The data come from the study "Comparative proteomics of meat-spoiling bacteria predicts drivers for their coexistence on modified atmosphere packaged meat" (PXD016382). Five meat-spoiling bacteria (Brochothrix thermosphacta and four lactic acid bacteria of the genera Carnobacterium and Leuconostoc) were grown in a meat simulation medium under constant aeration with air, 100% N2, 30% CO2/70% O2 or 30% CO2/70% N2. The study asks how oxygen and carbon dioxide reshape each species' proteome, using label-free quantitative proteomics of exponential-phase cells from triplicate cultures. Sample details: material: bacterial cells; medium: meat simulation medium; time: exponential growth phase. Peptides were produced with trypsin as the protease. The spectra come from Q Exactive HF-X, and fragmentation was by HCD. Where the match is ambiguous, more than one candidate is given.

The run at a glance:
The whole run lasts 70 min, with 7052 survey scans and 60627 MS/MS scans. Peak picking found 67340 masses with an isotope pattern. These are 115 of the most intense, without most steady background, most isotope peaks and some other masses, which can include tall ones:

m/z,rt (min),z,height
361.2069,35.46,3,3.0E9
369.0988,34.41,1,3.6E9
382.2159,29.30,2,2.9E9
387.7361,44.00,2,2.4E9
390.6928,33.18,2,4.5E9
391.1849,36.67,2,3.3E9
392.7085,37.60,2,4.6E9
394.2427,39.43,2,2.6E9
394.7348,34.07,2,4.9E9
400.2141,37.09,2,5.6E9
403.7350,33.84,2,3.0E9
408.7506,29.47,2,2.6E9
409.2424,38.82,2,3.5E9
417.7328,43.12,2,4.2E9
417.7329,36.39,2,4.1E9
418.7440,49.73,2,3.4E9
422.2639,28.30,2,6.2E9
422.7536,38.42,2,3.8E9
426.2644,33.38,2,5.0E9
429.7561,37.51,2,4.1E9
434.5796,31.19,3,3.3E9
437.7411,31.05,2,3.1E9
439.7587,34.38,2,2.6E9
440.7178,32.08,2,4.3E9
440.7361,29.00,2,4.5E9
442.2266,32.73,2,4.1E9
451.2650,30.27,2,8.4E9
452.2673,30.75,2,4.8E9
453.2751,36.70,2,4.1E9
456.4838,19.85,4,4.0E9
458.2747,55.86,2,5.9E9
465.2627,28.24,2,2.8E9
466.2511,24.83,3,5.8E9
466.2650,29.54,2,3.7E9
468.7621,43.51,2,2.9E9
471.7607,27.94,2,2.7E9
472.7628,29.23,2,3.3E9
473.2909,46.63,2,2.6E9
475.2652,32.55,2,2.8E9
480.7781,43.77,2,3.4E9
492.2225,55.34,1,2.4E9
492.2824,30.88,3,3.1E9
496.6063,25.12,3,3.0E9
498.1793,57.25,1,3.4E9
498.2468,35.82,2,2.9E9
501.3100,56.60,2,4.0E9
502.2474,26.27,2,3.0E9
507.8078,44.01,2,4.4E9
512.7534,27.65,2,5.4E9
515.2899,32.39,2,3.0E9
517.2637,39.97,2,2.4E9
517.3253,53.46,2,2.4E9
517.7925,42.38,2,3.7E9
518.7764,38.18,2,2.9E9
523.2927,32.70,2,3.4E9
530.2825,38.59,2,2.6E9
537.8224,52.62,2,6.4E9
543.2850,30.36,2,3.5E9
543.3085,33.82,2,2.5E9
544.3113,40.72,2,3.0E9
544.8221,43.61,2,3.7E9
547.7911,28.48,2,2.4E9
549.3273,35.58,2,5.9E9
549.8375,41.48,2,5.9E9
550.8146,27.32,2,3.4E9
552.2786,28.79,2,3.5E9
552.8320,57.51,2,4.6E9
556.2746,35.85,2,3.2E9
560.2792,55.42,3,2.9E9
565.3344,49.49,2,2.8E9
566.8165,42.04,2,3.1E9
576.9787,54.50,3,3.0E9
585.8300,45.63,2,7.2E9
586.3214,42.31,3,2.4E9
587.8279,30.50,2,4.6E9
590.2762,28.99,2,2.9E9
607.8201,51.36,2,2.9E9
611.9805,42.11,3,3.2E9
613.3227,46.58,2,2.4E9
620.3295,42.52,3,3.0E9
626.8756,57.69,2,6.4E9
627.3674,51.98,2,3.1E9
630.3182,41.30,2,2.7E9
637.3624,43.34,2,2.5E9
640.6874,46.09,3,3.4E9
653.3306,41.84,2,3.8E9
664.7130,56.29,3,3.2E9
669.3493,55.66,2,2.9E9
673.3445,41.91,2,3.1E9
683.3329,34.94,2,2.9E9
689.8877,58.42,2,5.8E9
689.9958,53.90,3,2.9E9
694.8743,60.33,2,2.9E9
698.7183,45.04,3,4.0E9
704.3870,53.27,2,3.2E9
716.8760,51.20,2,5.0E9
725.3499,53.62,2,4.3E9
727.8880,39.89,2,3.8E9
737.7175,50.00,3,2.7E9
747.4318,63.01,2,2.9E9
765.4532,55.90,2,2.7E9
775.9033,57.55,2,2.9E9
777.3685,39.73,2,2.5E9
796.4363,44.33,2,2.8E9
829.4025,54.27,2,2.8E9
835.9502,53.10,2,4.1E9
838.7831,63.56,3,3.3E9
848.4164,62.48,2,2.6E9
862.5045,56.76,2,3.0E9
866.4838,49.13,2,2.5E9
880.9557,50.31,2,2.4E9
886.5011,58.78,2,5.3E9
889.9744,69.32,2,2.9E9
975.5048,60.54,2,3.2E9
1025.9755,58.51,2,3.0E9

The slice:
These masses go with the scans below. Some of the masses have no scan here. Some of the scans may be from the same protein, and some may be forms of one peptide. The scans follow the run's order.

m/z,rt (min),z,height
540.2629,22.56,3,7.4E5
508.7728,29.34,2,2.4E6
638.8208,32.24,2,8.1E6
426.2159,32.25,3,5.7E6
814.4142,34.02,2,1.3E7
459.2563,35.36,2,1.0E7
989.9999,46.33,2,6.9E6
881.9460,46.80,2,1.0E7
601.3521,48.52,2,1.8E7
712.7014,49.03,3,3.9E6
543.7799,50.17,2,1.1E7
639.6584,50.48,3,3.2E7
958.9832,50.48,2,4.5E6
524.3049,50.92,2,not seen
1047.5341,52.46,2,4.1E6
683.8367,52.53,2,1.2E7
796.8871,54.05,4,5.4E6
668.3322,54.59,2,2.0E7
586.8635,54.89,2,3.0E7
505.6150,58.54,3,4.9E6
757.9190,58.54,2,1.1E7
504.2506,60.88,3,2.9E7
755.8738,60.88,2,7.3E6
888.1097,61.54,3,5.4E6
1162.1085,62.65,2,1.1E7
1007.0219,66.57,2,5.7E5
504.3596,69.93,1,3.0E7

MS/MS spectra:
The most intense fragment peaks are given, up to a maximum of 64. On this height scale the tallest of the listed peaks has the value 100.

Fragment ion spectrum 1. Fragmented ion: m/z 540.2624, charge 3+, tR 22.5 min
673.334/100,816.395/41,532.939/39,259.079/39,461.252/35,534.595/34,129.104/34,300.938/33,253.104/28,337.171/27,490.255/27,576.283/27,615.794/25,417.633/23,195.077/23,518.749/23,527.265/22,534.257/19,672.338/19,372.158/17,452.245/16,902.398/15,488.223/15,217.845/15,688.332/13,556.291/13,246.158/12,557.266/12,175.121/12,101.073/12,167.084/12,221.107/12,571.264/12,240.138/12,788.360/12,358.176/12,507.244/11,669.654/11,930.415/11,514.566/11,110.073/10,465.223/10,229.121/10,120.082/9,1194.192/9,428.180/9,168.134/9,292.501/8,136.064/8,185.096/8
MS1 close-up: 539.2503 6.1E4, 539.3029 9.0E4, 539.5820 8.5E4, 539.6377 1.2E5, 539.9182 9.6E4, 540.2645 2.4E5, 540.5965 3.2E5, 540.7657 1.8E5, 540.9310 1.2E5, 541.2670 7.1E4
Peak annotations: {"y(1) +R": 175.121, "y(2) +A": 246.158, "y(4) +SQ": 461.252, "y(5) +D": 576.283, "y(6) +P": 673.334, "y(6)^2": 337.171, "y(7) +D": 788.360, "y(8) +N": 902.398, "y(11)^2 +AEK": 615.794, "y(12)^2 +L": 672.338, "y(9)-NH3^2": 507.244, "b(2)-NH3": 259.079, "b(3)-NH3": 372.158, "b(5)-H2O": 571.264, "a(1)": 101.073, "parent-H2O^3": 534.257, "internal KND": 358.176, "internal PDSQ": 428.180, "parent-H2O^3 13C": 534.595}
Rank 1: QM(+15.99)LAEKNDPDSQAR (very strong)
Source protein: ATP-dependent DNA helicase (pcrA, A0AB35FZY1)

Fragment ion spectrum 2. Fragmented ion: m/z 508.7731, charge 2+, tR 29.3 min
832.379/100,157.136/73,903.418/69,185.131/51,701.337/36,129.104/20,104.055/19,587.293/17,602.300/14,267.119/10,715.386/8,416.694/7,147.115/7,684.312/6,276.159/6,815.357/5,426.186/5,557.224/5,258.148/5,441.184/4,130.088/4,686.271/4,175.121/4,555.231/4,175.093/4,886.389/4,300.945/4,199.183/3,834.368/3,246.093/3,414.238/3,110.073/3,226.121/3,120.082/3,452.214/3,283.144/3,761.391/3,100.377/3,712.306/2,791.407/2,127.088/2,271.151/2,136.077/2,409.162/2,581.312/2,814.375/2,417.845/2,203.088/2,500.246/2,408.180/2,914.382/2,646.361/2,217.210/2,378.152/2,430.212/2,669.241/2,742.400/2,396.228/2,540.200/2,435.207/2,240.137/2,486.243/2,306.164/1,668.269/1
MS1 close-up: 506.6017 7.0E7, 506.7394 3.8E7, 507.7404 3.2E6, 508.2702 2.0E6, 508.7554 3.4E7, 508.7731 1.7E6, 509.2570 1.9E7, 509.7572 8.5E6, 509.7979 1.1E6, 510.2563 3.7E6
Peak annotations: {"y(1) +R": 175.121, "y(4) +TYY": 602.300, "y(5) +I": 715.386, "b(4)": 414.238, "b(5)^2 +T": 258.148, "b(3)-H2O": 283.144, "b(4)-H2O": 396.228, "imm(Y)": 136.077}
Rank 1: GDKITYYR isolated at M+1 (weak)
Source protein: ATP-dependent DNA helicase (pcrA, A0AB35FZY1), if the peptide is right

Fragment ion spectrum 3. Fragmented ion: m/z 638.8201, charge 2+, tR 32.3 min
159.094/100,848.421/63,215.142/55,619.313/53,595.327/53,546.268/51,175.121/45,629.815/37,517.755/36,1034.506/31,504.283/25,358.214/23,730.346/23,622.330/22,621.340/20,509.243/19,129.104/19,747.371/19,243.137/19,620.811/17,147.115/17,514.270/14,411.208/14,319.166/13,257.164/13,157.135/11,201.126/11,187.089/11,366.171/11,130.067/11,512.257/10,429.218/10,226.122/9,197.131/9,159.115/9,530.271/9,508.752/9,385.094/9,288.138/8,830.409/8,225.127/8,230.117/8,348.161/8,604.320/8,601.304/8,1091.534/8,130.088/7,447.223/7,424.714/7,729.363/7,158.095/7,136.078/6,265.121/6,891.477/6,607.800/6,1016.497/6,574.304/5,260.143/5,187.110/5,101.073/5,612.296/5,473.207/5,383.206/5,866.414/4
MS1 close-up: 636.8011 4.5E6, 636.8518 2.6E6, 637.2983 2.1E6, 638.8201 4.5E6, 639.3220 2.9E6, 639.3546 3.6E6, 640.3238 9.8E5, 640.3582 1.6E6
Peak annotations: {"y(1) +K": 147.115, "y(3) +GD": 319.166, "y(5) +GK": 504.283, "y(6) +N(+0.98)": 619.313, "y(7) +Q": 747.371, "y(8) +T": 848.421, "y(8)^2": 424.714, "y(9) +W": 1034.506, "y(9)^2": 517.755, "y(10)^2 +L": 574.304, "b(2) +EL": 243.137, "b(3) +W": 429.218, "b(4) +T": 530.271, "y(1)-H2O": 129.104, "y(1)-NH3": 130.088, "y(6)-H2O": 601.304, "y(7)-H2O": 729.363, "y(7)-NH3": 730.346, "y(8)-H2O": 830.409, "y(9)-H2O": 1016.497, "y(9)-H2O^2": 508.752, "y(9)-NH3^2": 509.243, "b(2)-H2O": 225.127, "b(3)-H2O": 411.208, "b(4)-H2O": 512.257, "a(2)": 215.142, "parent-H2O^2": 629.815, "internal TQ": 230.117, "internal WT-CO": 260.143, "internal WT": 288.138, "imm(Q)": 101.073, "imm(W)": 159.094}
Rank 1: ELWTQN(+0.98)GKGDK (very strong)
Source protein: ATP-dependent DNA helicase (pcrA, A0AB35FZY1)

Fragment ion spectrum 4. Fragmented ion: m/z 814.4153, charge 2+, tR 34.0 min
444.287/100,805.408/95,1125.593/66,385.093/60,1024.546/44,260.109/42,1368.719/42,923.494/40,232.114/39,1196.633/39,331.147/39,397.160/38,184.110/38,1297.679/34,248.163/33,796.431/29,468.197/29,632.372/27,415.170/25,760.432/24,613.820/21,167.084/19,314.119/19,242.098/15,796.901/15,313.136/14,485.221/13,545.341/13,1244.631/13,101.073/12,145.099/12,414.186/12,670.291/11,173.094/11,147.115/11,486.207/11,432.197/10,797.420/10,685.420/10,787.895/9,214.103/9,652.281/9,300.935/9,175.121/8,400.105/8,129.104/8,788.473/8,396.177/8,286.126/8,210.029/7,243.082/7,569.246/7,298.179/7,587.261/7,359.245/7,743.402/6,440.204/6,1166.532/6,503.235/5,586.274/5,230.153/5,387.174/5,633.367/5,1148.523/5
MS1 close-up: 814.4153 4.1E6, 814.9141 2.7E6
Peak annotations: {"y(1) +K": 147.115, "y(2) +T": 248.163, "y(4) +PV": 444.287, "y(5) +T": 545.341, "y(6) +S": 632.372, "y(7) +Q": 760.432, "y(8) +Y": 923.494, "y(9) +T": 1024.546, "y(10) +T": 1125.593, "y(11) +A": 1196.633, "y(12) +T": 1297.679, "y(13) +A": 1368.719, "b(2) +QM": 260.109, "b(3) +A": 331.147, "b(4) +T": 432.197, "b(5) +A": 503.235, "y(1)-H2O": 129.104, "y(2)-H2O": 230.153, "y(7)-NH3": 743.402, "b(2)-H2O": 242.098, "b(2)-NH3": 243.082, "b(3)-H2O": 313.136, "b(3)-NH3": 314.119, "b(4)-H2O": 414.186, "b(4)-NH3": 415.170, "b(5)-H2O": 485.221, "b(5)-NH3": 486.207, "b(6)-H2O": 586.274, "b(6)-NH3": 587.261, "b(11)-H2O": 1166.532, "a(1)": 101.073, "a(2)": 232.114, "parent-H2O^2": 805.408, "internal AT-CO": 145.099, "internal AT": 173.094, "internal TPV": 298.179}
Rank 1: QMATATTYQSTPVTK (very strong)
Source protein: a variant or close relative of ATP-dependent DNA helicase (pcrA, A0AB35FZY1)

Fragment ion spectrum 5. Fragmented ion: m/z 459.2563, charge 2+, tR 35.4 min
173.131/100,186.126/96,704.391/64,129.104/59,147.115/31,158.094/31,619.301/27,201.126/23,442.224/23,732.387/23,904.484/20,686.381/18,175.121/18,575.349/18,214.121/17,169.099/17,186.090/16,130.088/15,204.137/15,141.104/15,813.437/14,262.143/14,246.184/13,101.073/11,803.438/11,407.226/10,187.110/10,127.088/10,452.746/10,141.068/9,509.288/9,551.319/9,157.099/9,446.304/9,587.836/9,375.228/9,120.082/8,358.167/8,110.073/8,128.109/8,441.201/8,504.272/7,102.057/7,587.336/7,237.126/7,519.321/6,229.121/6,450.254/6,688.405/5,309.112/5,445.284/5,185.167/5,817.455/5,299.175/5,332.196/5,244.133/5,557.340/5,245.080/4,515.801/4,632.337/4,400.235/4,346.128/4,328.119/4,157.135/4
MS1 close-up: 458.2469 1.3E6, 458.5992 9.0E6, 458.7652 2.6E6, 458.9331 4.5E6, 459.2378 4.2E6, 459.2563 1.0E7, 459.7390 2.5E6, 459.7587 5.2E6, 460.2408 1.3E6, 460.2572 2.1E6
Peak annotations: {"y(1) +K": 147.115, "y(2) +V": 246.184, "y(4) +SL": 446.304, "y(5) +E": 575.349, "y(6) +E": 704.391, "b(2) +NV": 214.121, "y(1)-H2O": 129.104, "y(1)-NH3": 130.088, "y(5)-H2O": 557.340, "y(6)-H2O": 686.381, "a(2)": 186.126, "parent-H2O^2": 450.254, "internal EES-H2O": 328.119, "internal EES": 346.128, "internal VEE": 358.167, "imm(E)": 102.057}
Rank 1: NVEESLVK (very strong)
Source protein: ATP-dependent DNA helicase (pcrA, A0AB35FZY1)
Likely also present: TVGVISEDKIQGK/3 at m/z 458.60, with b(2) 201.126, y(2) 204.137, y(3) 332.196, y(4) 445.284, y(6) 688.405, y(7) 817.455, y(8) 904.484

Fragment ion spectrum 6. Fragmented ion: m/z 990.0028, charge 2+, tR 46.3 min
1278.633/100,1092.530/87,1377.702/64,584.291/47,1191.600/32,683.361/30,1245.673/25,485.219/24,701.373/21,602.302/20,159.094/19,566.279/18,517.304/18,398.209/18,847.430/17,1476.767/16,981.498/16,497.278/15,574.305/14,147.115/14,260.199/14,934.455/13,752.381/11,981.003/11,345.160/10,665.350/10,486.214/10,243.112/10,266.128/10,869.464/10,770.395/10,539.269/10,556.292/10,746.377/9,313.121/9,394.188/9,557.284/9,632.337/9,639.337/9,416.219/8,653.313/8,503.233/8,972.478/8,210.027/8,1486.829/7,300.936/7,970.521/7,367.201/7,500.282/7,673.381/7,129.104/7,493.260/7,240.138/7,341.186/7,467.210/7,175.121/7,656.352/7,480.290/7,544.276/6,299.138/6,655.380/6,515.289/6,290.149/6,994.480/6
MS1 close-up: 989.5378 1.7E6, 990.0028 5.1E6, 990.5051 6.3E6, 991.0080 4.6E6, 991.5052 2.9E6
Peak annotations: {"y(1) +K": 147.115, "y(2) +L": 260.199, "y(4) +QE": 517.304, "y(5) +D": 632.337, "y(6) +N": 746.377, "y(7) +T": 847.430, "y(8) +S": 934.455, "y(10) +TG": 1092.530, "y(11) +V": 1191.600, "y(12) +S": 1278.633, "y(13) +V": 1377.702, "y(14) +V": 1476.767, "b(3) +WGT": 345.160, "b(5) +GT": 503.233, "b(6) +V": 602.302, "b(7) +V": 701.373, "y(1)-H2O": 129.104, "y(4)-NH3": 500.282, "b(5)-H2O": 485.219, "b(6)-H2O": 584.291, "b(7)-H2O": 683.361, "b(8)-H2O": 770.395, "b(9)-H2O": 869.464, "a(6)": 574.305, "parent-H2O^2": 981.003, "parent-NH3^2": 981.498, "imm(W)": 159.094}
Rank 1: WGTGTVVSVTGSTNDQELK (very strong)
Source protein: ATP-dependent DNA helicase (pcrA, A0AB35FZY1)

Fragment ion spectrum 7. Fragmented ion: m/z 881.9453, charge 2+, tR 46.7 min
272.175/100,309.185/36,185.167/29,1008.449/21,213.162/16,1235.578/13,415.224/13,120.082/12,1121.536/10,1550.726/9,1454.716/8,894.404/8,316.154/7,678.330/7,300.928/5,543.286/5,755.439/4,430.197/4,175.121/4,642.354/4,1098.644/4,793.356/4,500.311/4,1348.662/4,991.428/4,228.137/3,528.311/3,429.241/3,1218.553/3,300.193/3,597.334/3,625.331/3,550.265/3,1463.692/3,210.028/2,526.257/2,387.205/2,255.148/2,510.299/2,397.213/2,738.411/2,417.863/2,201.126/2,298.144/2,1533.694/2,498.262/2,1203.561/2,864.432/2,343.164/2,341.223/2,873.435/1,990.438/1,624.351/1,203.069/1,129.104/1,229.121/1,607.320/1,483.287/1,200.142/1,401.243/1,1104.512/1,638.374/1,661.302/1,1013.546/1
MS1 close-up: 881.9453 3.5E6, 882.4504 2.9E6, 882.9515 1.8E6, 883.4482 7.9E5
Peak annotations: {"y(1) +R": 175.121, "y(2) +P": 272.175, "y(3) +D": 387.205, "y(4) +Y": 550.265, "y(5) +Q": 678.330, "y(6) +D": 793.356, "y(7) +T": 894.404, "y(8) +N": 1008.449, "y(9) +L": 1121.536, "y(10) +N": 1235.578, "y(11) +L": 1348.662, "y(12) +D": 1463.692, "y(13) +S": 1550.726, "b(2) +VI": 213.162, "b(3) +S": 300.193, "b(4) +D": 415.224, "b(5) +L": 528.311, "b(6) +N": 642.354, "b(7) +L": 755.439, "y(2)-NH3": 255.148, "y(5)-NH3": 661.302, "y(8)-H2O": 990.438, "y(8)-NH3": 991.428, "y(9)-NH3": 1104.512, "y(10)-NH3": 1218.553, "y(13)-NH3": 1533.694, "b(4)-H2O": 397.213, "b(5)-H2O": 510.299, "b(6)-NH3": 625.331, "b(7)-NH3": 738.411, "a(2)": 185.167, "a(5)": 500.311, "parent-NH3^2": 873.435, "internal LN-CO": 200.142, "internal IS": 201.126, "internal SD": 203.069, "internal LN": 228.137, "internal DL": 229.121, "internal ISD-H2O": 298.144, "internal ISD": 316.154, "internal LNL": 341.223, "internal DLN": 343.164, "internal ISDL": 429.241, "internal SDLN": 430.197}
Rank 1: VISDLNLNTDQYDPR (very strong)
Source protein: ATP-dependent DNA helicase (pcrA, A0AB35FZY1)

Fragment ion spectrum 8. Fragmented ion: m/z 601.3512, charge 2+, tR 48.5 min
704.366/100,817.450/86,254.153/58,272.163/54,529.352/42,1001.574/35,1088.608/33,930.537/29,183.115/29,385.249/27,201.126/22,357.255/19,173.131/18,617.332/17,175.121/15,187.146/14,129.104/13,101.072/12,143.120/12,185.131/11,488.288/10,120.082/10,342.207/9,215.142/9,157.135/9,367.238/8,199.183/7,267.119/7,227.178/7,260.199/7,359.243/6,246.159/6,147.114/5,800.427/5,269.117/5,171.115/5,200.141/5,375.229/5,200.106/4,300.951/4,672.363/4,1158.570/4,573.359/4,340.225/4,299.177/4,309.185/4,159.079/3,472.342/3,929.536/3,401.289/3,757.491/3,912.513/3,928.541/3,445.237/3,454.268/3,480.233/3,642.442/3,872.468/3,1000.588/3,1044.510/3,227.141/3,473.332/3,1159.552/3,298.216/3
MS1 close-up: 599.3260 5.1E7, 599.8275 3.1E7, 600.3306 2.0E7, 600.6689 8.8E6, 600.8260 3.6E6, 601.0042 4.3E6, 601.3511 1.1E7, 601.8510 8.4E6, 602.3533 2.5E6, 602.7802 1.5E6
Peak annotations: {"y(1) +R": 175.121, "y(2) +A": 246.159, "y(3) +I": 359.243, "y(4) +E": 488.288, "y(5) +E": 617.332, "y(6) +S": 704.366, "y(7) +L": 817.450, "y(8) +L": 930.537, "y(9) +A": 1001.574, "y(10) +S": 1088.608, "b(2) +IS": 201.126, "b(3) +A": 272.163, "b(4) +L": 385.249, "y(7)-NH3": 800.427, "b(2)-H2O": 183.115, "b(3)-H2O": 254.153, "b(4)-H2O": 367.238, "a(2)": 173.131, "a(4)": 357.255, "internal AL-CO": 157.135, "internal SA": 159.079, "internal AL": 185.131, "internal LL-CO": 199.183, "internal LL": 227.178, "internal ALL": 298.216}
Rank 1: ISALLSEEIAR (very strong)
Source protein: ATP-dependent DNA helicase (pcrA, A0AB35FZY1)
Likely also present: KTLEEAQAGDNIGALLR/3 at m/z 600.33, with y(3) 401.289, y(5) 529.352, y(6) 642.442, b(6) 672.363

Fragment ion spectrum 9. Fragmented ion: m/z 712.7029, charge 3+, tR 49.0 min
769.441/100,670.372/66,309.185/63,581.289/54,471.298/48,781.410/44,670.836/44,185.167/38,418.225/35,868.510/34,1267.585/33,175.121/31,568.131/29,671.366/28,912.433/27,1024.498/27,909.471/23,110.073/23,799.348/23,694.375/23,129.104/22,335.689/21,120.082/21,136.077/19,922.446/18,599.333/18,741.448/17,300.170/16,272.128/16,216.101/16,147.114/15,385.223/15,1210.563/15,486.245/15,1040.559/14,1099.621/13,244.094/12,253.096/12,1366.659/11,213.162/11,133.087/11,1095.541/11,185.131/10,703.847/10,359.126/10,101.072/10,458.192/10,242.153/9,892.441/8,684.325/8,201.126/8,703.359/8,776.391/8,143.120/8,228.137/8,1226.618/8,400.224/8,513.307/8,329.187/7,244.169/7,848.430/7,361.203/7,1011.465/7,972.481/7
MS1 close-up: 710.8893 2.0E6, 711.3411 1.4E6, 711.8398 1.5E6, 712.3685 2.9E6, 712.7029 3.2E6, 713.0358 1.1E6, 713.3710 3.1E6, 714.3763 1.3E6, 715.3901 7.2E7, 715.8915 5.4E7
Peak annotations: {"y(1) +R": 175.121, "y(2) +W": 361.203, "y(3) +G": 418.225, "y(4) +Y": 581.289, "y(5) +I": 694.375, "y(6) +S": 781.410, "y(7) +Q": 909.471, "y(8) +D": 1024.498, "y(9) +A": 1095.541, "y(10) +D": 1210.563, "y(11) +G": 1267.585, "y(12) +V": 1366.659, "b(4)": 486.245, "b(5) +L": 599.333, "b(5)^2": 300.170, "b(6) +A": 670.372, "b(6)^2": 335.689, "b(7) +V": 769.441, "b(7)^2": 385.223, "b(8) +V": 868.510, "b(10) +GD": 1040.559, "b(12) +AD": 1226.618, "y(7)-NH3": 892.441, "b(18)-NH3^2": 972.481, "a(7)": 741.448, "internal LA": 185.131, "internal SI": 201.126, "internal SQ": 216.101, "internal NL": 228.137, "internal DQ": 244.094, "internal VGD": 272.128, "internal QSI": 329.187, "internal GDAD": 359.126, "imm(Q)": 101.072, "imm(Y)": 136.077}
Rank 1: RSQNLAVVGDADQSIYGWR isolated at M+1 (very strong)
Source protein: ATP-dependent DNA helicase (pcrA, A0AB35FZY1)

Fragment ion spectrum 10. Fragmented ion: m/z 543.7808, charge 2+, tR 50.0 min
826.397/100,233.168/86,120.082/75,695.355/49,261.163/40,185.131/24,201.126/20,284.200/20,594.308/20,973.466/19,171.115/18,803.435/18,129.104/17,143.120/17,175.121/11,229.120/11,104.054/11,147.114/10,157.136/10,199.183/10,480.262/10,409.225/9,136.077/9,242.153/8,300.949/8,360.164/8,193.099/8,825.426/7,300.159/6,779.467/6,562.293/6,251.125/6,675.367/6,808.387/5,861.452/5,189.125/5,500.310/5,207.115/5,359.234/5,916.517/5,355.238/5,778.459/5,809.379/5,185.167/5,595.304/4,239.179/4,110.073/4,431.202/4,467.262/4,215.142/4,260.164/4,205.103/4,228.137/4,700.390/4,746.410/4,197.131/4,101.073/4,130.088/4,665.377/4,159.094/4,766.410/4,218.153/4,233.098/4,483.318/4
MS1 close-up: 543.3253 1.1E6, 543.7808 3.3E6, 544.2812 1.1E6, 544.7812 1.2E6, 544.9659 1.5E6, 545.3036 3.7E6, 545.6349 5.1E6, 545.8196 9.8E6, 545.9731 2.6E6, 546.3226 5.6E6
Peak annotations: {"y(1) +R": 175.121, "y(3) +FS": 409.225, "y(4) +A": 480.262, "y(5) +N": 594.308, "y(6) +T": 695.355, "y(7) +M": 826.397, "y(8) +F": 973.466, "b(2) +LF": 261.163, "y(7)-H2O": 808.387, "a(2)": 233.168, "internal MT-CO": 205.103, "internal MT": 233.098, "imm(M)": 104.054, "imm(F)": 120.082}
Rank 1: LFMTNAFSR (very strong)
Source protein: ATP-dependent DNA helicase (pcrA, A0AB35FZY1)

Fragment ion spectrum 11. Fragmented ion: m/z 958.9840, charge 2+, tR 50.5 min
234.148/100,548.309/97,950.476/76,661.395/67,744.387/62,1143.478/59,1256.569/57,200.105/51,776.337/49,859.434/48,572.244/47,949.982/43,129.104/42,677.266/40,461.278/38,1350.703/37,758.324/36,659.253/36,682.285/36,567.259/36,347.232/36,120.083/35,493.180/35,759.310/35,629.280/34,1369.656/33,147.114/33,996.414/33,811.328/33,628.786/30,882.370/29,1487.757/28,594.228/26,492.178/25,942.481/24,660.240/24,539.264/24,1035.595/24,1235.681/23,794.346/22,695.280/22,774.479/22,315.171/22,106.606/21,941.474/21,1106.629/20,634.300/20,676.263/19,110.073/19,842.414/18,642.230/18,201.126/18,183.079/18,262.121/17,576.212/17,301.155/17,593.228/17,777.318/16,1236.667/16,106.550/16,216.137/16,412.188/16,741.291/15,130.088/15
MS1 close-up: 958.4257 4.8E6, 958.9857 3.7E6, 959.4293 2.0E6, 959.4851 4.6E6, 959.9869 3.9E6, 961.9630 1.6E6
Peak annotations: {"y(1) +K": 147.114, "y(2) +S": 234.148, "y(3) +I": 347.232, "y(4) +N": 461.278, "y(5) +S": 548.309, "y(6) +L": 661.395, "y(7) +I": 774.479, "y(9) +NF": 1035.595, "y(10) +A": 1106.629, "y(11) +E": 1235.681, "y(12) +D": 1350.703, "y(13) +H": 1487.757, "y(13)^2": 744.387, "y(15)^2 +TE": 859.434, "b(2) +AQ": 200.105, "b(3) +T": 301.155, "b(5) +EH": 567.259, "b(6) +D": 682.285, "b(7) +E": 811.328, "b(8) +A": 882.370, "b(9) +N": 996.414, "b(10) +F": 1143.478, "b(10)^2": 572.244, "b(11) +I": 1256.569, "b(11)^2": 628.786, "b(12) +L": 1369.656, "b(15)^2 +SNI": 842.414, "y(1)-H2O": 129.104, "y(1)-NH3": 130.088, "y(2)-H2O": 216.137, "b(2)-NH3": 183.079, "b(4)-H2O": 412.188, "a(5)": 539.264, "parent-H2O^2": 949.982, "parent-NH3^2": 950.476, "internal LS": 201.126, "internal NF": 262.121, "internal LSN": 315.171, "imm(H)": 110.073, "imm(F)": 120.083}
Rank 1: AQTEHDEANFILSNISK (very strong)
Source protein: ATP-dependent DNA helicase (pcrA, A0AB35FZY1)

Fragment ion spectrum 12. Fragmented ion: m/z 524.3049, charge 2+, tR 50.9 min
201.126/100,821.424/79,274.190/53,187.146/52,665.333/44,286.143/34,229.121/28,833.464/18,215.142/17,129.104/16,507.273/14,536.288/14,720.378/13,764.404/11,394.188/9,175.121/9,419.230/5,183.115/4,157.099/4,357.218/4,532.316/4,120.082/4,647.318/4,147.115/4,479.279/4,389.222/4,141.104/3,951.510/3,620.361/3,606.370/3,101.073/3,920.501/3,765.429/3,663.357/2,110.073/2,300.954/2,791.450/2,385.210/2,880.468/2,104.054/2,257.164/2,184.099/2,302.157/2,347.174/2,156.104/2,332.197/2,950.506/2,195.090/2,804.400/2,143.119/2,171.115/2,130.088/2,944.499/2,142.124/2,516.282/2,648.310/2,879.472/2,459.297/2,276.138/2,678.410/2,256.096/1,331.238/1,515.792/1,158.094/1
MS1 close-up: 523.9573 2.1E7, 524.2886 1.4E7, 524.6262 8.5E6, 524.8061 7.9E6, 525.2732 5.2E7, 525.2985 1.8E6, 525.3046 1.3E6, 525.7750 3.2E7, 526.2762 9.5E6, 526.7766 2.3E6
Peak annotations: {"y(1) +K": 147.115, "y(3) +NA": 332.197, "y(4) +S": 419.230, "y(5) +I": 532.316, "y(6) +M": 663.357, "y(7) +G": 720.378, "y(8) +L": 833.464, "b(2) +TI": 215.142, "y(1)-H2O": 129.104, "y(1)-NH3": 130.088, "y(2)-NH3": 201.126, "a(2)": 187.146, "parent-NH3^2": 515.792, "internal LGM": 302.157, "imm(M)": 104.054}
Rank 1: TILGMISNAK (very strong)
Source protein: ATP-dependent DNA helicase (pcrA, A0AB35FZY1)
Likely also present: DLGVEFDVR/2 at m/z 525.27, with y(1) 175.121, b(2) 229.121, y(2) 274.190, b(3) 286.143, b(4) 385.210, y(3) 389.222, y(4) 536.288, y(5) 665.333, y(6) 764.404, y(7) 821.424

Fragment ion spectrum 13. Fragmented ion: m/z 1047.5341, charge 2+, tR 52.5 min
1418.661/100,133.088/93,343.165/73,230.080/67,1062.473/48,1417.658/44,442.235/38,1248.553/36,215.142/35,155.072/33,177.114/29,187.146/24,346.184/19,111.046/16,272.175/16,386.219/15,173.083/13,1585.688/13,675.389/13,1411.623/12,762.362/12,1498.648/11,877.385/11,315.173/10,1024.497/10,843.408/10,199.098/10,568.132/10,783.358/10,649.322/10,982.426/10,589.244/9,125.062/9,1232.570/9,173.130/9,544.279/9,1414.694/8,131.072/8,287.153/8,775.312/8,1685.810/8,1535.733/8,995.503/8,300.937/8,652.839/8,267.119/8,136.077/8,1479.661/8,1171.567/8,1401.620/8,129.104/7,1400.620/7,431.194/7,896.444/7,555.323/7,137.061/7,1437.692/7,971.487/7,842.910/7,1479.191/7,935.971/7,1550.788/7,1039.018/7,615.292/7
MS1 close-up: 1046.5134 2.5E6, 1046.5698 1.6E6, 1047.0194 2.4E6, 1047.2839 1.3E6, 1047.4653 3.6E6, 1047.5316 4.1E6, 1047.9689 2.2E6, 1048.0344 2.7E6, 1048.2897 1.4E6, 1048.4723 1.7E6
Peak annotations: {"y(6)": 783.358, "y(7) +I": 896.444, "y(8) +V": 995.503, "y(13)": 1437.692, "y(14) +L": 1550.788, "b(4)": 431.194, "b(5) +I": 544.279, "y(12)-H2O^2": 652.839, "parent-NH3^2": 1039.018}
Rank 1: STQNILDAANAVINHNNER (strong)
Source protein: ATP-dependent DNA helicase (pcrA, A0AB35FZY1)

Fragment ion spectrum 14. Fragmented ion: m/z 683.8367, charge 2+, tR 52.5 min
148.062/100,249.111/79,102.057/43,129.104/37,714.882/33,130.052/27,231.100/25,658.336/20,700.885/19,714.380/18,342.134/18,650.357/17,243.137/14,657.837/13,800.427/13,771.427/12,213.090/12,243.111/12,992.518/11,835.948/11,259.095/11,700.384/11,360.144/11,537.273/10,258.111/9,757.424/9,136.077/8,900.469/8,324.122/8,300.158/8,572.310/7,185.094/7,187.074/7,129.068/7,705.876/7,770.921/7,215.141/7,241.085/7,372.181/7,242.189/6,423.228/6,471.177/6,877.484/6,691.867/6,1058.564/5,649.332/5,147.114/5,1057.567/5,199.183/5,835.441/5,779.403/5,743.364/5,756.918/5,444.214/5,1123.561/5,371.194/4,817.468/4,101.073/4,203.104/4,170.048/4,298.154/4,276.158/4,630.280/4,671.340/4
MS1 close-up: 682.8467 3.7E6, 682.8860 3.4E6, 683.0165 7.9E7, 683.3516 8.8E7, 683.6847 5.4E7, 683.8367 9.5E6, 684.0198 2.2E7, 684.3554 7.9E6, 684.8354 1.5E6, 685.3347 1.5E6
Peak annotations: {"y(1) +K": 147.114, "y(2) +E": 276.158, "y(3) +F": 423.228, "y(4) +N": 537.273, "y(5) +L": 650.357, "y(7) +NI": 877.484, "y(8) +D": 992.518, "y(9) +M": 1123.561, "b(2) +GA": 129.068, "b(3) +N": 243.111, "y(1)-H2O": 129.104, "a(2)": 101.073, "imm(E)": 102.057}
Rank 1: GANMDNILNFEK isolated at M+1 (strong)
Source protein: ATP-dependent DNA helicase (pcrA, A0AB35FZY1)

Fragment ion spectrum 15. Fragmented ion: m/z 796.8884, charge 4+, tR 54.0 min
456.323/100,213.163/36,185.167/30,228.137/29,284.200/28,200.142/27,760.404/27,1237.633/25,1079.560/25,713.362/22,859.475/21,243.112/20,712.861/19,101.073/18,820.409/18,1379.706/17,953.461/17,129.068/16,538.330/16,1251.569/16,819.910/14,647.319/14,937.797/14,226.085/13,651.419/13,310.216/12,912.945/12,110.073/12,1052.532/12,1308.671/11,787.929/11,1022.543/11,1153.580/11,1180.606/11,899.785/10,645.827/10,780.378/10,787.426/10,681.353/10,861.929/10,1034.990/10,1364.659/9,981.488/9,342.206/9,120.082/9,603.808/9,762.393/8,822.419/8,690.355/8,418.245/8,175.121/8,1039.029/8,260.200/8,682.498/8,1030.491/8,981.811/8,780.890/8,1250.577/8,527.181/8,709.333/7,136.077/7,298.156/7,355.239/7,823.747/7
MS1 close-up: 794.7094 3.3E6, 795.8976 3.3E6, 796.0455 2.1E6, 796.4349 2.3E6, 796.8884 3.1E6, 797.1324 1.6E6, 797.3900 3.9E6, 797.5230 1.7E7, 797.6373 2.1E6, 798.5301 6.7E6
Peak annotations: {"y(1) +R": 175.121, "y(5)": 709.333, "y(6) +L": 822.419, "y(7) +M": 953.461, "y(8) +V": 1052.532, "y(9) +T": 1153.580, "y(10)^2 +H": 645.827, "y(14)^2": 861.929, "y(20)^3": 823.747, "y(23)^3 +DNI": 937.797, "b(2) +GA": 129.068, "b(3) +N": 243.112, "b(3)-NH3": 226.085, "a(2)": 101.073, "imm(H)": 110.073, "imm(F)": 120.082, "imm(Y)": 136.077}
Rank 1: GANMDNILNFEKDYPTAHTVMLEQNYR (very strong)
Source protein: ATP-dependent DNA helicase (pcrA, A0AB35FZY1)
Likely also present: IVAAGTGYVLNDGSVR/2 at m/z 796.43, with b(2) 213.163, b(3) 284.200, b(4) 355.239, y(4) 418.245, y(6) 647.319, y(7) 760.404, y(8) 859.475, y(9) 1022.543, y(10) 1079.560, y(11) 1180.606, y(12) 1237.633, y(13) 1308.671, y(14) 1379.706

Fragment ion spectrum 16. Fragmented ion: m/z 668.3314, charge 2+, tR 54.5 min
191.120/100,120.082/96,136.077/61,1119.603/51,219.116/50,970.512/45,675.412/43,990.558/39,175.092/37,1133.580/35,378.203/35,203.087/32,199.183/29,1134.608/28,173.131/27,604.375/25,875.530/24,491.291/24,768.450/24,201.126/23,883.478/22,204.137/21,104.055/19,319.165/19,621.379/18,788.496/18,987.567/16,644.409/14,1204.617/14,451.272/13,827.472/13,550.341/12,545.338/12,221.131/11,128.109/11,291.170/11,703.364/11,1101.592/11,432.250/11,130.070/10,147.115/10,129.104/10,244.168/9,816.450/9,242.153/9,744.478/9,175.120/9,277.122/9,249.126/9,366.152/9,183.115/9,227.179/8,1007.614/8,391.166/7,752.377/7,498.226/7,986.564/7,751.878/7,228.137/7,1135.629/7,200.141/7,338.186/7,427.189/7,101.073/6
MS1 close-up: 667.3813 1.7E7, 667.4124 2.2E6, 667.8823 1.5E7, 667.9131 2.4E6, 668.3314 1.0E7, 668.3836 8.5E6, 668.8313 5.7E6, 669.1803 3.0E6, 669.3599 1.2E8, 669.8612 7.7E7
Peak annotations: {"y(1) +R": 175.120, "y(2) +Y": 338.186, "y(3) +L": 451.272, "y(4) +V": 550.341, "y(5) +A": 621.379, "y(6) +F": 768.450, "y(7) +D": 883.478, "y(8) +S": 970.512, "y(9) +Y": 1133.580, "y(10) +A": 1204.617, "b(2) +MA": 203.087, "b(3) +Y": 366.152, "a(2)": 175.092, "imm(M)": 104.055, "imm(F)": 120.082, "imm(Y)": 136.077}
Rank 1: MAYSDFAVLYR (very strong)
Source protein: ATP-dependent DNA helicase (pcrA, A0AB35FZY1)
Likely also present: VTFDQVVLIDGK/2 at m/z 667.38, with y(1) 147.115, b(2) 201.126, y(2) 204.137, y(3) 319.165, y(4) 432.250, y(5) 545.338, y(6) 644.409, y(9) 986.564

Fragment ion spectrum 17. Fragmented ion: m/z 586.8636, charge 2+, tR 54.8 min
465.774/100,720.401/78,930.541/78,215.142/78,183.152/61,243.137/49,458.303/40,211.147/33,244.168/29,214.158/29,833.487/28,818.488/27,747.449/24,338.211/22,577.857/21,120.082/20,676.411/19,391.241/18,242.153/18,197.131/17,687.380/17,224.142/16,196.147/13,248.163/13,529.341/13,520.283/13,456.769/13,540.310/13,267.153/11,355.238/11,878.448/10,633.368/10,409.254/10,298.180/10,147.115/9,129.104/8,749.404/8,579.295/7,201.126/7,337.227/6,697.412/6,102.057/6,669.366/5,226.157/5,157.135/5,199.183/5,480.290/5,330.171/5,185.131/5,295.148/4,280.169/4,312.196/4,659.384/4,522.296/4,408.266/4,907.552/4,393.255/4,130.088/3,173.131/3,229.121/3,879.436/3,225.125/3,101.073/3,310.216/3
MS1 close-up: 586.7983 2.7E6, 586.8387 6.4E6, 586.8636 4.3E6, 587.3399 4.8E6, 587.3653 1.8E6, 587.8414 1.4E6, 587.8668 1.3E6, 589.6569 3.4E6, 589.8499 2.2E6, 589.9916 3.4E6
Peak annotations: {"y(1) +K": 147.115, "y(2) +T": 248.163, "y(4) +PI": 458.303, "y(5) +A": 529.341, "y(6) +F": 676.411, "y(7) +A": 747.449, "y(8) +A": 818.488, "b(2) +QL": 242.153, "b(3) +L": 355.238, "y(1)-H2O": 129.104, "y(1)-NH3": 130.088, "y(6)-NH3": 659.384, "b(2)-H2O": 224.142, "b(2)-NH3": 225.125, "b(3)-H2O": 337.227, "b(3)-NH3": 338.211, "b(4)-H2O": 408.266, "b(4)-NH3": 409.254, "b(5)-NH3": 480.290, "b(7)-H2O": 697.412, "b(9)-H2O": 907.552, "a(1)": 101.073, "a(2)": 214.158, "parent-H2O^2": 577.857, "internal PIT": 312.196, "imm(F)": 120.082}
Rank 1: QLLAAFAPITK (very strong)
Source protein: ATP-dependent DNA helicase (pcrA, A0AB35FZY1)
Likely also present: IEPLSIEFPK/2 at m/z 586.84, with b(2) 243.137, y(2) 244.168, y(3) 391.241, y(4) 520.283, b(5) 540.310, y(5) 633.368, y(6) 720.401, y(7) 833.487, y(8) 930.541

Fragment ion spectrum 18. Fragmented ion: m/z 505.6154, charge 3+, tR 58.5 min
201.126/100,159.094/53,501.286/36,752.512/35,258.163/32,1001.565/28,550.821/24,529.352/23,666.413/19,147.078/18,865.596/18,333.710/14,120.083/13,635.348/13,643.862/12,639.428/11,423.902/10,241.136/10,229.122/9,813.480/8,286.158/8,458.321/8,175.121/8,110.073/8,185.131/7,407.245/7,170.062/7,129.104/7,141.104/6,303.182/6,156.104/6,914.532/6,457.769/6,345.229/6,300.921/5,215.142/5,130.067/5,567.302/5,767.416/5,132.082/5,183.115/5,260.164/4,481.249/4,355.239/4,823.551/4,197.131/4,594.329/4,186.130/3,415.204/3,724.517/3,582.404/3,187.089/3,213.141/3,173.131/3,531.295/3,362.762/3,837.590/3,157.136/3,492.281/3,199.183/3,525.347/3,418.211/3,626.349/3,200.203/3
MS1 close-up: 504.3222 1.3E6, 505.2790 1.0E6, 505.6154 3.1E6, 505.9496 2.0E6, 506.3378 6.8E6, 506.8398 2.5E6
Peak annotations: {"y(1) +R": 175.121, "y(3) +AV": 345.229, "y(5) +AL": 529.352, "y(6) +H": 666.413, "y(6)^2": 333.710, "y(7) +F": 813.480, "y(7)^2": 407.245, "y(8) +T": 914.532, "y(8)^2": 457.769, "y(9) +S": 1001.565, "y(9)^2": 501.286, "y(10)^2 +V": 550.821, "y(11)^2 +W": 643.862, "b(2) +DI": 229.122, "b(3) +W": 415.204, "y(9)-H2O^2": 492.281, "y(11)-NH3^2": 635.348, "a(2)": 201.126, "internal AL-CO": 157.136, "internal AL": 185.131, "internal WV-CO": 258.163, "internal WV": 286.158, "internal ALAV": 355.239, "imm(H)": 110.073, "imm(F)": 120.083, "imm(W)": 159.094}
Rank 1: DIWVSTFHALAVR (very strong)
Source protein: ATP-dependent DNA helicase (pcrA, A0AB35FZY1)

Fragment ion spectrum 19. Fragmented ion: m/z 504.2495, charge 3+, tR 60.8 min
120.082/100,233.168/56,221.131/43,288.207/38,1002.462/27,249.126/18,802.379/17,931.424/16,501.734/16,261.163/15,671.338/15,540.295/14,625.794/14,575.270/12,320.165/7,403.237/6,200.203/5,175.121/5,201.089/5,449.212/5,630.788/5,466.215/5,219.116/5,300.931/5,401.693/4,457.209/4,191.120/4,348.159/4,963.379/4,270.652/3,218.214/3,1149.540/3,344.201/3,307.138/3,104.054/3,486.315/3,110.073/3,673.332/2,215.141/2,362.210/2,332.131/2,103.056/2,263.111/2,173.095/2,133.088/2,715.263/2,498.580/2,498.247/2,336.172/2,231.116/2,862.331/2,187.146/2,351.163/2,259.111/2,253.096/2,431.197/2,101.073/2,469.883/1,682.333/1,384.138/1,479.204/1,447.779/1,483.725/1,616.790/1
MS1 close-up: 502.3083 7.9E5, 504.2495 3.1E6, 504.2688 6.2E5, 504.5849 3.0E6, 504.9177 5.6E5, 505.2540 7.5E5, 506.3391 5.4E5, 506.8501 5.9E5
Peak annotations: {"y(1) +R": 175.121, "y(2) +L": 288.207, "y(3) +D": 403.237, "y(4) +H": 540.295, "y(4)^2": 270.652, "y(5) +M": 671.338, "y(5)^2": 336.172, "y(6) +M": 802.379, "y(6)^2": 401.693, "y(7) +E": 931.424, "y(7)^2": 466.215, "y(8) +A": 1002.462, "y(8)^2": 501.734, "y(9) +F": 1149.540, "y(9)^2": 575.270, "y(10)^2 +T": 625.794, "y(11)^2 +L": 682.333, "b(2) +FL": 261.163, "b(3) +T": 362.210, "y(7)-H2O^2": 457.209, "y(10)-H2O^2": 616.790, "y(11)-H2O^2": 673.332, "b(3)-H2O": 344.201, "a(2)": 233.168, "parent-H2O^3": 498.247, "parent-NH3^3": 498.580, "internal AE-CO": 173.095, "internal LT-CO": 187.146, "internal FA-CO": 191.120, "internal AE": 201.089, "internal LT": 215.141, "internal FA": 219.116, "internal TF-CO": 221.131, "internal TF-H2O": 231.116, "internal TF": 249.126, "internal HD": 253.096, "internal TFA": 320.165, "internal AEM": 332.131, "internal FAE": 348.159, "internal MHD": 384.138, "internal TFAE": 449.212, "internal FAEM": 479.204, "imm(M)": 104.054, "imm(H)": 110.073, "imm(F)": 120.082}
Rank 1: FLTFAEMMHDLR (very strong)
Source protein: ATP-dependent DNA helicase (pcrA, A0AB35FZY1)

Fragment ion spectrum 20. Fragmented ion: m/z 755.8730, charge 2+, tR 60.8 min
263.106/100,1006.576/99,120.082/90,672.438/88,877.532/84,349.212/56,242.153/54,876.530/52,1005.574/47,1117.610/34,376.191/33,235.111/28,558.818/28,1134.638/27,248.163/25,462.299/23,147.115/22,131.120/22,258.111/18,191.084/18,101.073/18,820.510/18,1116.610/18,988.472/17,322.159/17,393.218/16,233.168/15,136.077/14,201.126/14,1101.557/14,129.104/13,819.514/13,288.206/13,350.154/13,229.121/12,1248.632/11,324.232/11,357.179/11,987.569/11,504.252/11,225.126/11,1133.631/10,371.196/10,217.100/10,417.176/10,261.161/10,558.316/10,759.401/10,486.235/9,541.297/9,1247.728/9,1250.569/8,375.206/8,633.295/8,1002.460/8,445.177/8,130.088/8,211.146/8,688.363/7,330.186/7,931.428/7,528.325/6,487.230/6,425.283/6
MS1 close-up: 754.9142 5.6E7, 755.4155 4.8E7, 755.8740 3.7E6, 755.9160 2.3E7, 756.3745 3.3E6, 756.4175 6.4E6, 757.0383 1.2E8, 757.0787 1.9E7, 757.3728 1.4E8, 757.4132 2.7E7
Same neutral mass as scan 19, at another charge and at about the same time. The peaks in common include scan 19's b(2), y(2), y(7) and y(8).
Peak annotations: {"y(2) +LR": 288.206, "y(7)": 931.428, "y(8) +A": 1002.460, "y(10) +TF": 1250.569, "b(2) +FL": 261.161, "a(2)": 233.168, "imm(F)": 120.082}
Rank 1: FLTFAEMMHDLR (weak)
Source protein: ATP-dependent DNA helicase (pcrA, A0AB35FZY1), if the peptide is right
Likely also present: FDLQEGFPLLTTK/2 at m/z 754.91, with y(1) 147.115, y(2) 248.163, b(2) 263.106, y(3) 349.212, b(3) 376.191, y(4) 462.299, b(4) 504.252, b(5) 633.295, y(6) 672.438, y(8) 876.530, y(9) 1005.574, y(10) 1133.631

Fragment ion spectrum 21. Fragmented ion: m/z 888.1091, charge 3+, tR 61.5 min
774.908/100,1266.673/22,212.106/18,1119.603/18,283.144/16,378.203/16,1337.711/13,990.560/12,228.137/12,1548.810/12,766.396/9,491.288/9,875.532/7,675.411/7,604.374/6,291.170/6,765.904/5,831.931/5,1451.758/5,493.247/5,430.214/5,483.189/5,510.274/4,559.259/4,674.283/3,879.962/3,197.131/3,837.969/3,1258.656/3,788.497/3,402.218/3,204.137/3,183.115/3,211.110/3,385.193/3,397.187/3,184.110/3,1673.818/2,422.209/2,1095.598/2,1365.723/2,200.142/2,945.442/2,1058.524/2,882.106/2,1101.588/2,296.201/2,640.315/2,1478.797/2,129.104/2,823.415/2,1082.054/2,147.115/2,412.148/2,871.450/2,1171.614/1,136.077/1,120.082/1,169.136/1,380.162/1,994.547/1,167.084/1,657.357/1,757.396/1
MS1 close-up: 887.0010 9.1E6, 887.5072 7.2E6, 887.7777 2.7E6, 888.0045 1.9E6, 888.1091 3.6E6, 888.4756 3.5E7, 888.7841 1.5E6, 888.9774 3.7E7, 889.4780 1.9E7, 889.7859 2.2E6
Peak annotations: {"y(8)": 994.547, "y(9) +T": 1095.598, "y(10) +Y": 1258.656, "y(3)-NH3^2": 200.142, "b(4)-NH3": 412.148, "b(5)-NH3": 483.189, "parent-NH3^3": 882.106, "imm(F)": 120.082, "imm(Y)": 136.077}
Rank 1: QADNAFQETVAEVYTSYQAELKR isolated at M+1 (weak)
Source protein: ATP-dependent DNA helicase (pcrA, A0AB35FZY1), if the peptide is right

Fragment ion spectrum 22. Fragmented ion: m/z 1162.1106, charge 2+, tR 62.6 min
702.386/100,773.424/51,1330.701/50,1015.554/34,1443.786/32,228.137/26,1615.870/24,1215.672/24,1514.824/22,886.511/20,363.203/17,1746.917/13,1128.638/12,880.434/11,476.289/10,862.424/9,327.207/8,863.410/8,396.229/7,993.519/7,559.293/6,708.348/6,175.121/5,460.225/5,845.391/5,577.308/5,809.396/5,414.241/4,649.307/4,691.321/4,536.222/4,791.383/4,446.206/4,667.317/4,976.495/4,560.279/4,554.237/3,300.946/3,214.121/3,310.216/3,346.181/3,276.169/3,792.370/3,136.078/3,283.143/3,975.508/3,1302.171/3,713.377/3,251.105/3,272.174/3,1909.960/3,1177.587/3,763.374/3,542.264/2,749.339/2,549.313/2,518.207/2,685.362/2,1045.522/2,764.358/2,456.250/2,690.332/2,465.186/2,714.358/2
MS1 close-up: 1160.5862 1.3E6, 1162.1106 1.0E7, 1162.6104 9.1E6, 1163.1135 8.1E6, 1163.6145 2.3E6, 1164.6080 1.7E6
Peak annotations: {"y(1) +R": 175.121, "y(2) +T": 276.169, "y(3) +S": 363.203, "y(4) +I": 476.289, "y(6) +PE": 702.386, "y(7) +A": 773.424, "y(8) +L": 886.511, "y(9) +E": 1015.554, "y(10) +I": 1128.638, "y(11) +S": 1215.672, "y(12) +D": 1330.701, "y(13) +I": 1443.786, "y(14) +A": 1514.824, "y(15) +T": 1615.870, "y(16) +M": 1746.917, "b(2) +LN": 228.137, "b(3) +V": 327.207, "b(4) +S": 414.241, "b(5) +Y": 577.308, "b(6) +M": 708.348, "b(7) +T": 809.396, "b(8) +A": 880.434, "b(9) +I": 993.519, "y(6)-NH3": 685.362, "b(4)-H2O": 396.229, "b(5)-H2O": 559.293, "b(5)-NH3": 560.279, "b(6)-H2O": 690.332, "b(6)-NH3": 691.321, "b(7)-H2O": 791.383, "b(7)-NH3": 792.370, "b(8)-H2O": 862.424, "b(8)-NH3": 863.410, "b(9)-H2O": 975.508, "b(9)-NH3": 976.495, "a(5)": 549.313, "internal NV": 214.121, "internal SY": 251.105, "imm(Y)": 136.078}
Rank 1: LNVSYMTAIDSIELAPEISTR (very strong)
Source protein: ATP-dependent DNA helicase (pcrA, A0AB35FZY1)

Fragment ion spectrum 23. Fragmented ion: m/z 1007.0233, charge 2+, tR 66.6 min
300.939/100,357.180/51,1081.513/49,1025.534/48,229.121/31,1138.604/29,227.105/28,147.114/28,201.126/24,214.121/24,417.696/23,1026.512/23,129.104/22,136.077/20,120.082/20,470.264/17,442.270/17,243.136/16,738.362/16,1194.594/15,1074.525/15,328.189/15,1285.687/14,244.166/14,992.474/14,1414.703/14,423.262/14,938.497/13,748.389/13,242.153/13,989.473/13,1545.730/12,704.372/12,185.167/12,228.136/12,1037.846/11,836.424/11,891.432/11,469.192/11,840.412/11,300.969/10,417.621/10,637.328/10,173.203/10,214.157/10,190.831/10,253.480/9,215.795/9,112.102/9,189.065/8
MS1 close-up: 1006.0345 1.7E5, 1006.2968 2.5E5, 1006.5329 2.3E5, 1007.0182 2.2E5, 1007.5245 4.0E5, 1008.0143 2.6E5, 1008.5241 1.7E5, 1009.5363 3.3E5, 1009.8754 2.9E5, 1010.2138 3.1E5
Peak annotations: {"y(1) +K": 147.114, "y(5)": 637.328, "y(6) +T": 738.362, "y(8) +VT": 938.497, "y(9) +S": 1025.534, "y(10) +L": 1138.604, "y(11) +F": 1285.687, "y(12) +E": 1414.703, "b(2) +LE": 243.136, "b(3) +N": 357.180, "b(4) +L": 470.264, "y(1)-H2O": 129.104, "a(4)": 442.270, "imm(F)": 120.082}
Rank 1: LENLEEFLSVTTEFDVK (very strong)
Source protein: ATP-dependent DNA helicase (pcrA, A0AB35FZY1)

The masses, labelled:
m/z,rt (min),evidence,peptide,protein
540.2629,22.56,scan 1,QM(+15.99)LAEKNDPDSQAR,pcrA
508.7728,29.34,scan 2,GDKITYYR isolated at M+1 (uncertain),"pcrA, if the peptide is right"
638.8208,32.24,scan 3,ELWTQN(+0.98)GKGDK,pcrA
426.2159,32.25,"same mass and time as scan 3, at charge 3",ELWTQN(+0.98)GKGDK,pcrA
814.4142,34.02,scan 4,QMATATTYQSTPVTK,a variant or close relative of pcrA
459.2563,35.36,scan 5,NVEESLVK,pcrA
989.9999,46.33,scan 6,WGTGTVVSVTGSTNDQELK,pcrA
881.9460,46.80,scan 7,VISDLNLNTDQYDPR,pcrA
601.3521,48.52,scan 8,ISALLSEEIAR,pcrA
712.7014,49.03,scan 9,RSQNLAVVGDADQSIYGWR isolated at M+1,pcrA
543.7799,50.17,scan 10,LFMTNAFSR,pcrA
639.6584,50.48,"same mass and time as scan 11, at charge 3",AQTEHDEANFILSNISK,pcrA
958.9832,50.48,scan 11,AQTEHDEANFILSNISK,pcrA
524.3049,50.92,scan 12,TILGMISNAK,pcrA
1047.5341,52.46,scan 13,STQNILDAANAVINHNNER,pcrA
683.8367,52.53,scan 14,GANMDNILNFEK isolated at M+1,pcrA
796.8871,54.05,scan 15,GANMDNILNFEKDYPTAHTVMLEQNYR,pcrA
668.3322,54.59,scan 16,MAYSDFAVLYR,pcrA
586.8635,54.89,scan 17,QLLAAFAPITK,pcrA
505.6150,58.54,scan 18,DIWVSTFHALAVR,pcrA
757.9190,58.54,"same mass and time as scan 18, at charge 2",DIWVSTFHALAVR,pcrA
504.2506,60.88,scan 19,FLTFAEMMHDLR,pcrA
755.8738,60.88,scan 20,FLTFAEMMHDLR (uncertain),"pcrA, if the peptide is right"
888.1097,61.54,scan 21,QADNAFQETVAEVYTSYQAELKR isolated at M+1 (uncertain),"pcrA, if the peptide is right"
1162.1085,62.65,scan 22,LNVSYMTAIDSIELAPEISTR,pcrA
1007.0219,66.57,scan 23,LENLEEFLSVTTEFDVK,pcrA
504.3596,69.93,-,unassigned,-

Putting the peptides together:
- Scans 1, 3, 4, 5, 6, 7, 8, 9, 10, 11, 12, 13, 14, 15, 16, 17, 18, 19, 22 and 23: 20 peptides of ATP-dependent DNA helicase (pcrA, A0AB35FZY1) or of its close relatives. Scans 2, 20 and 21 may belong here too.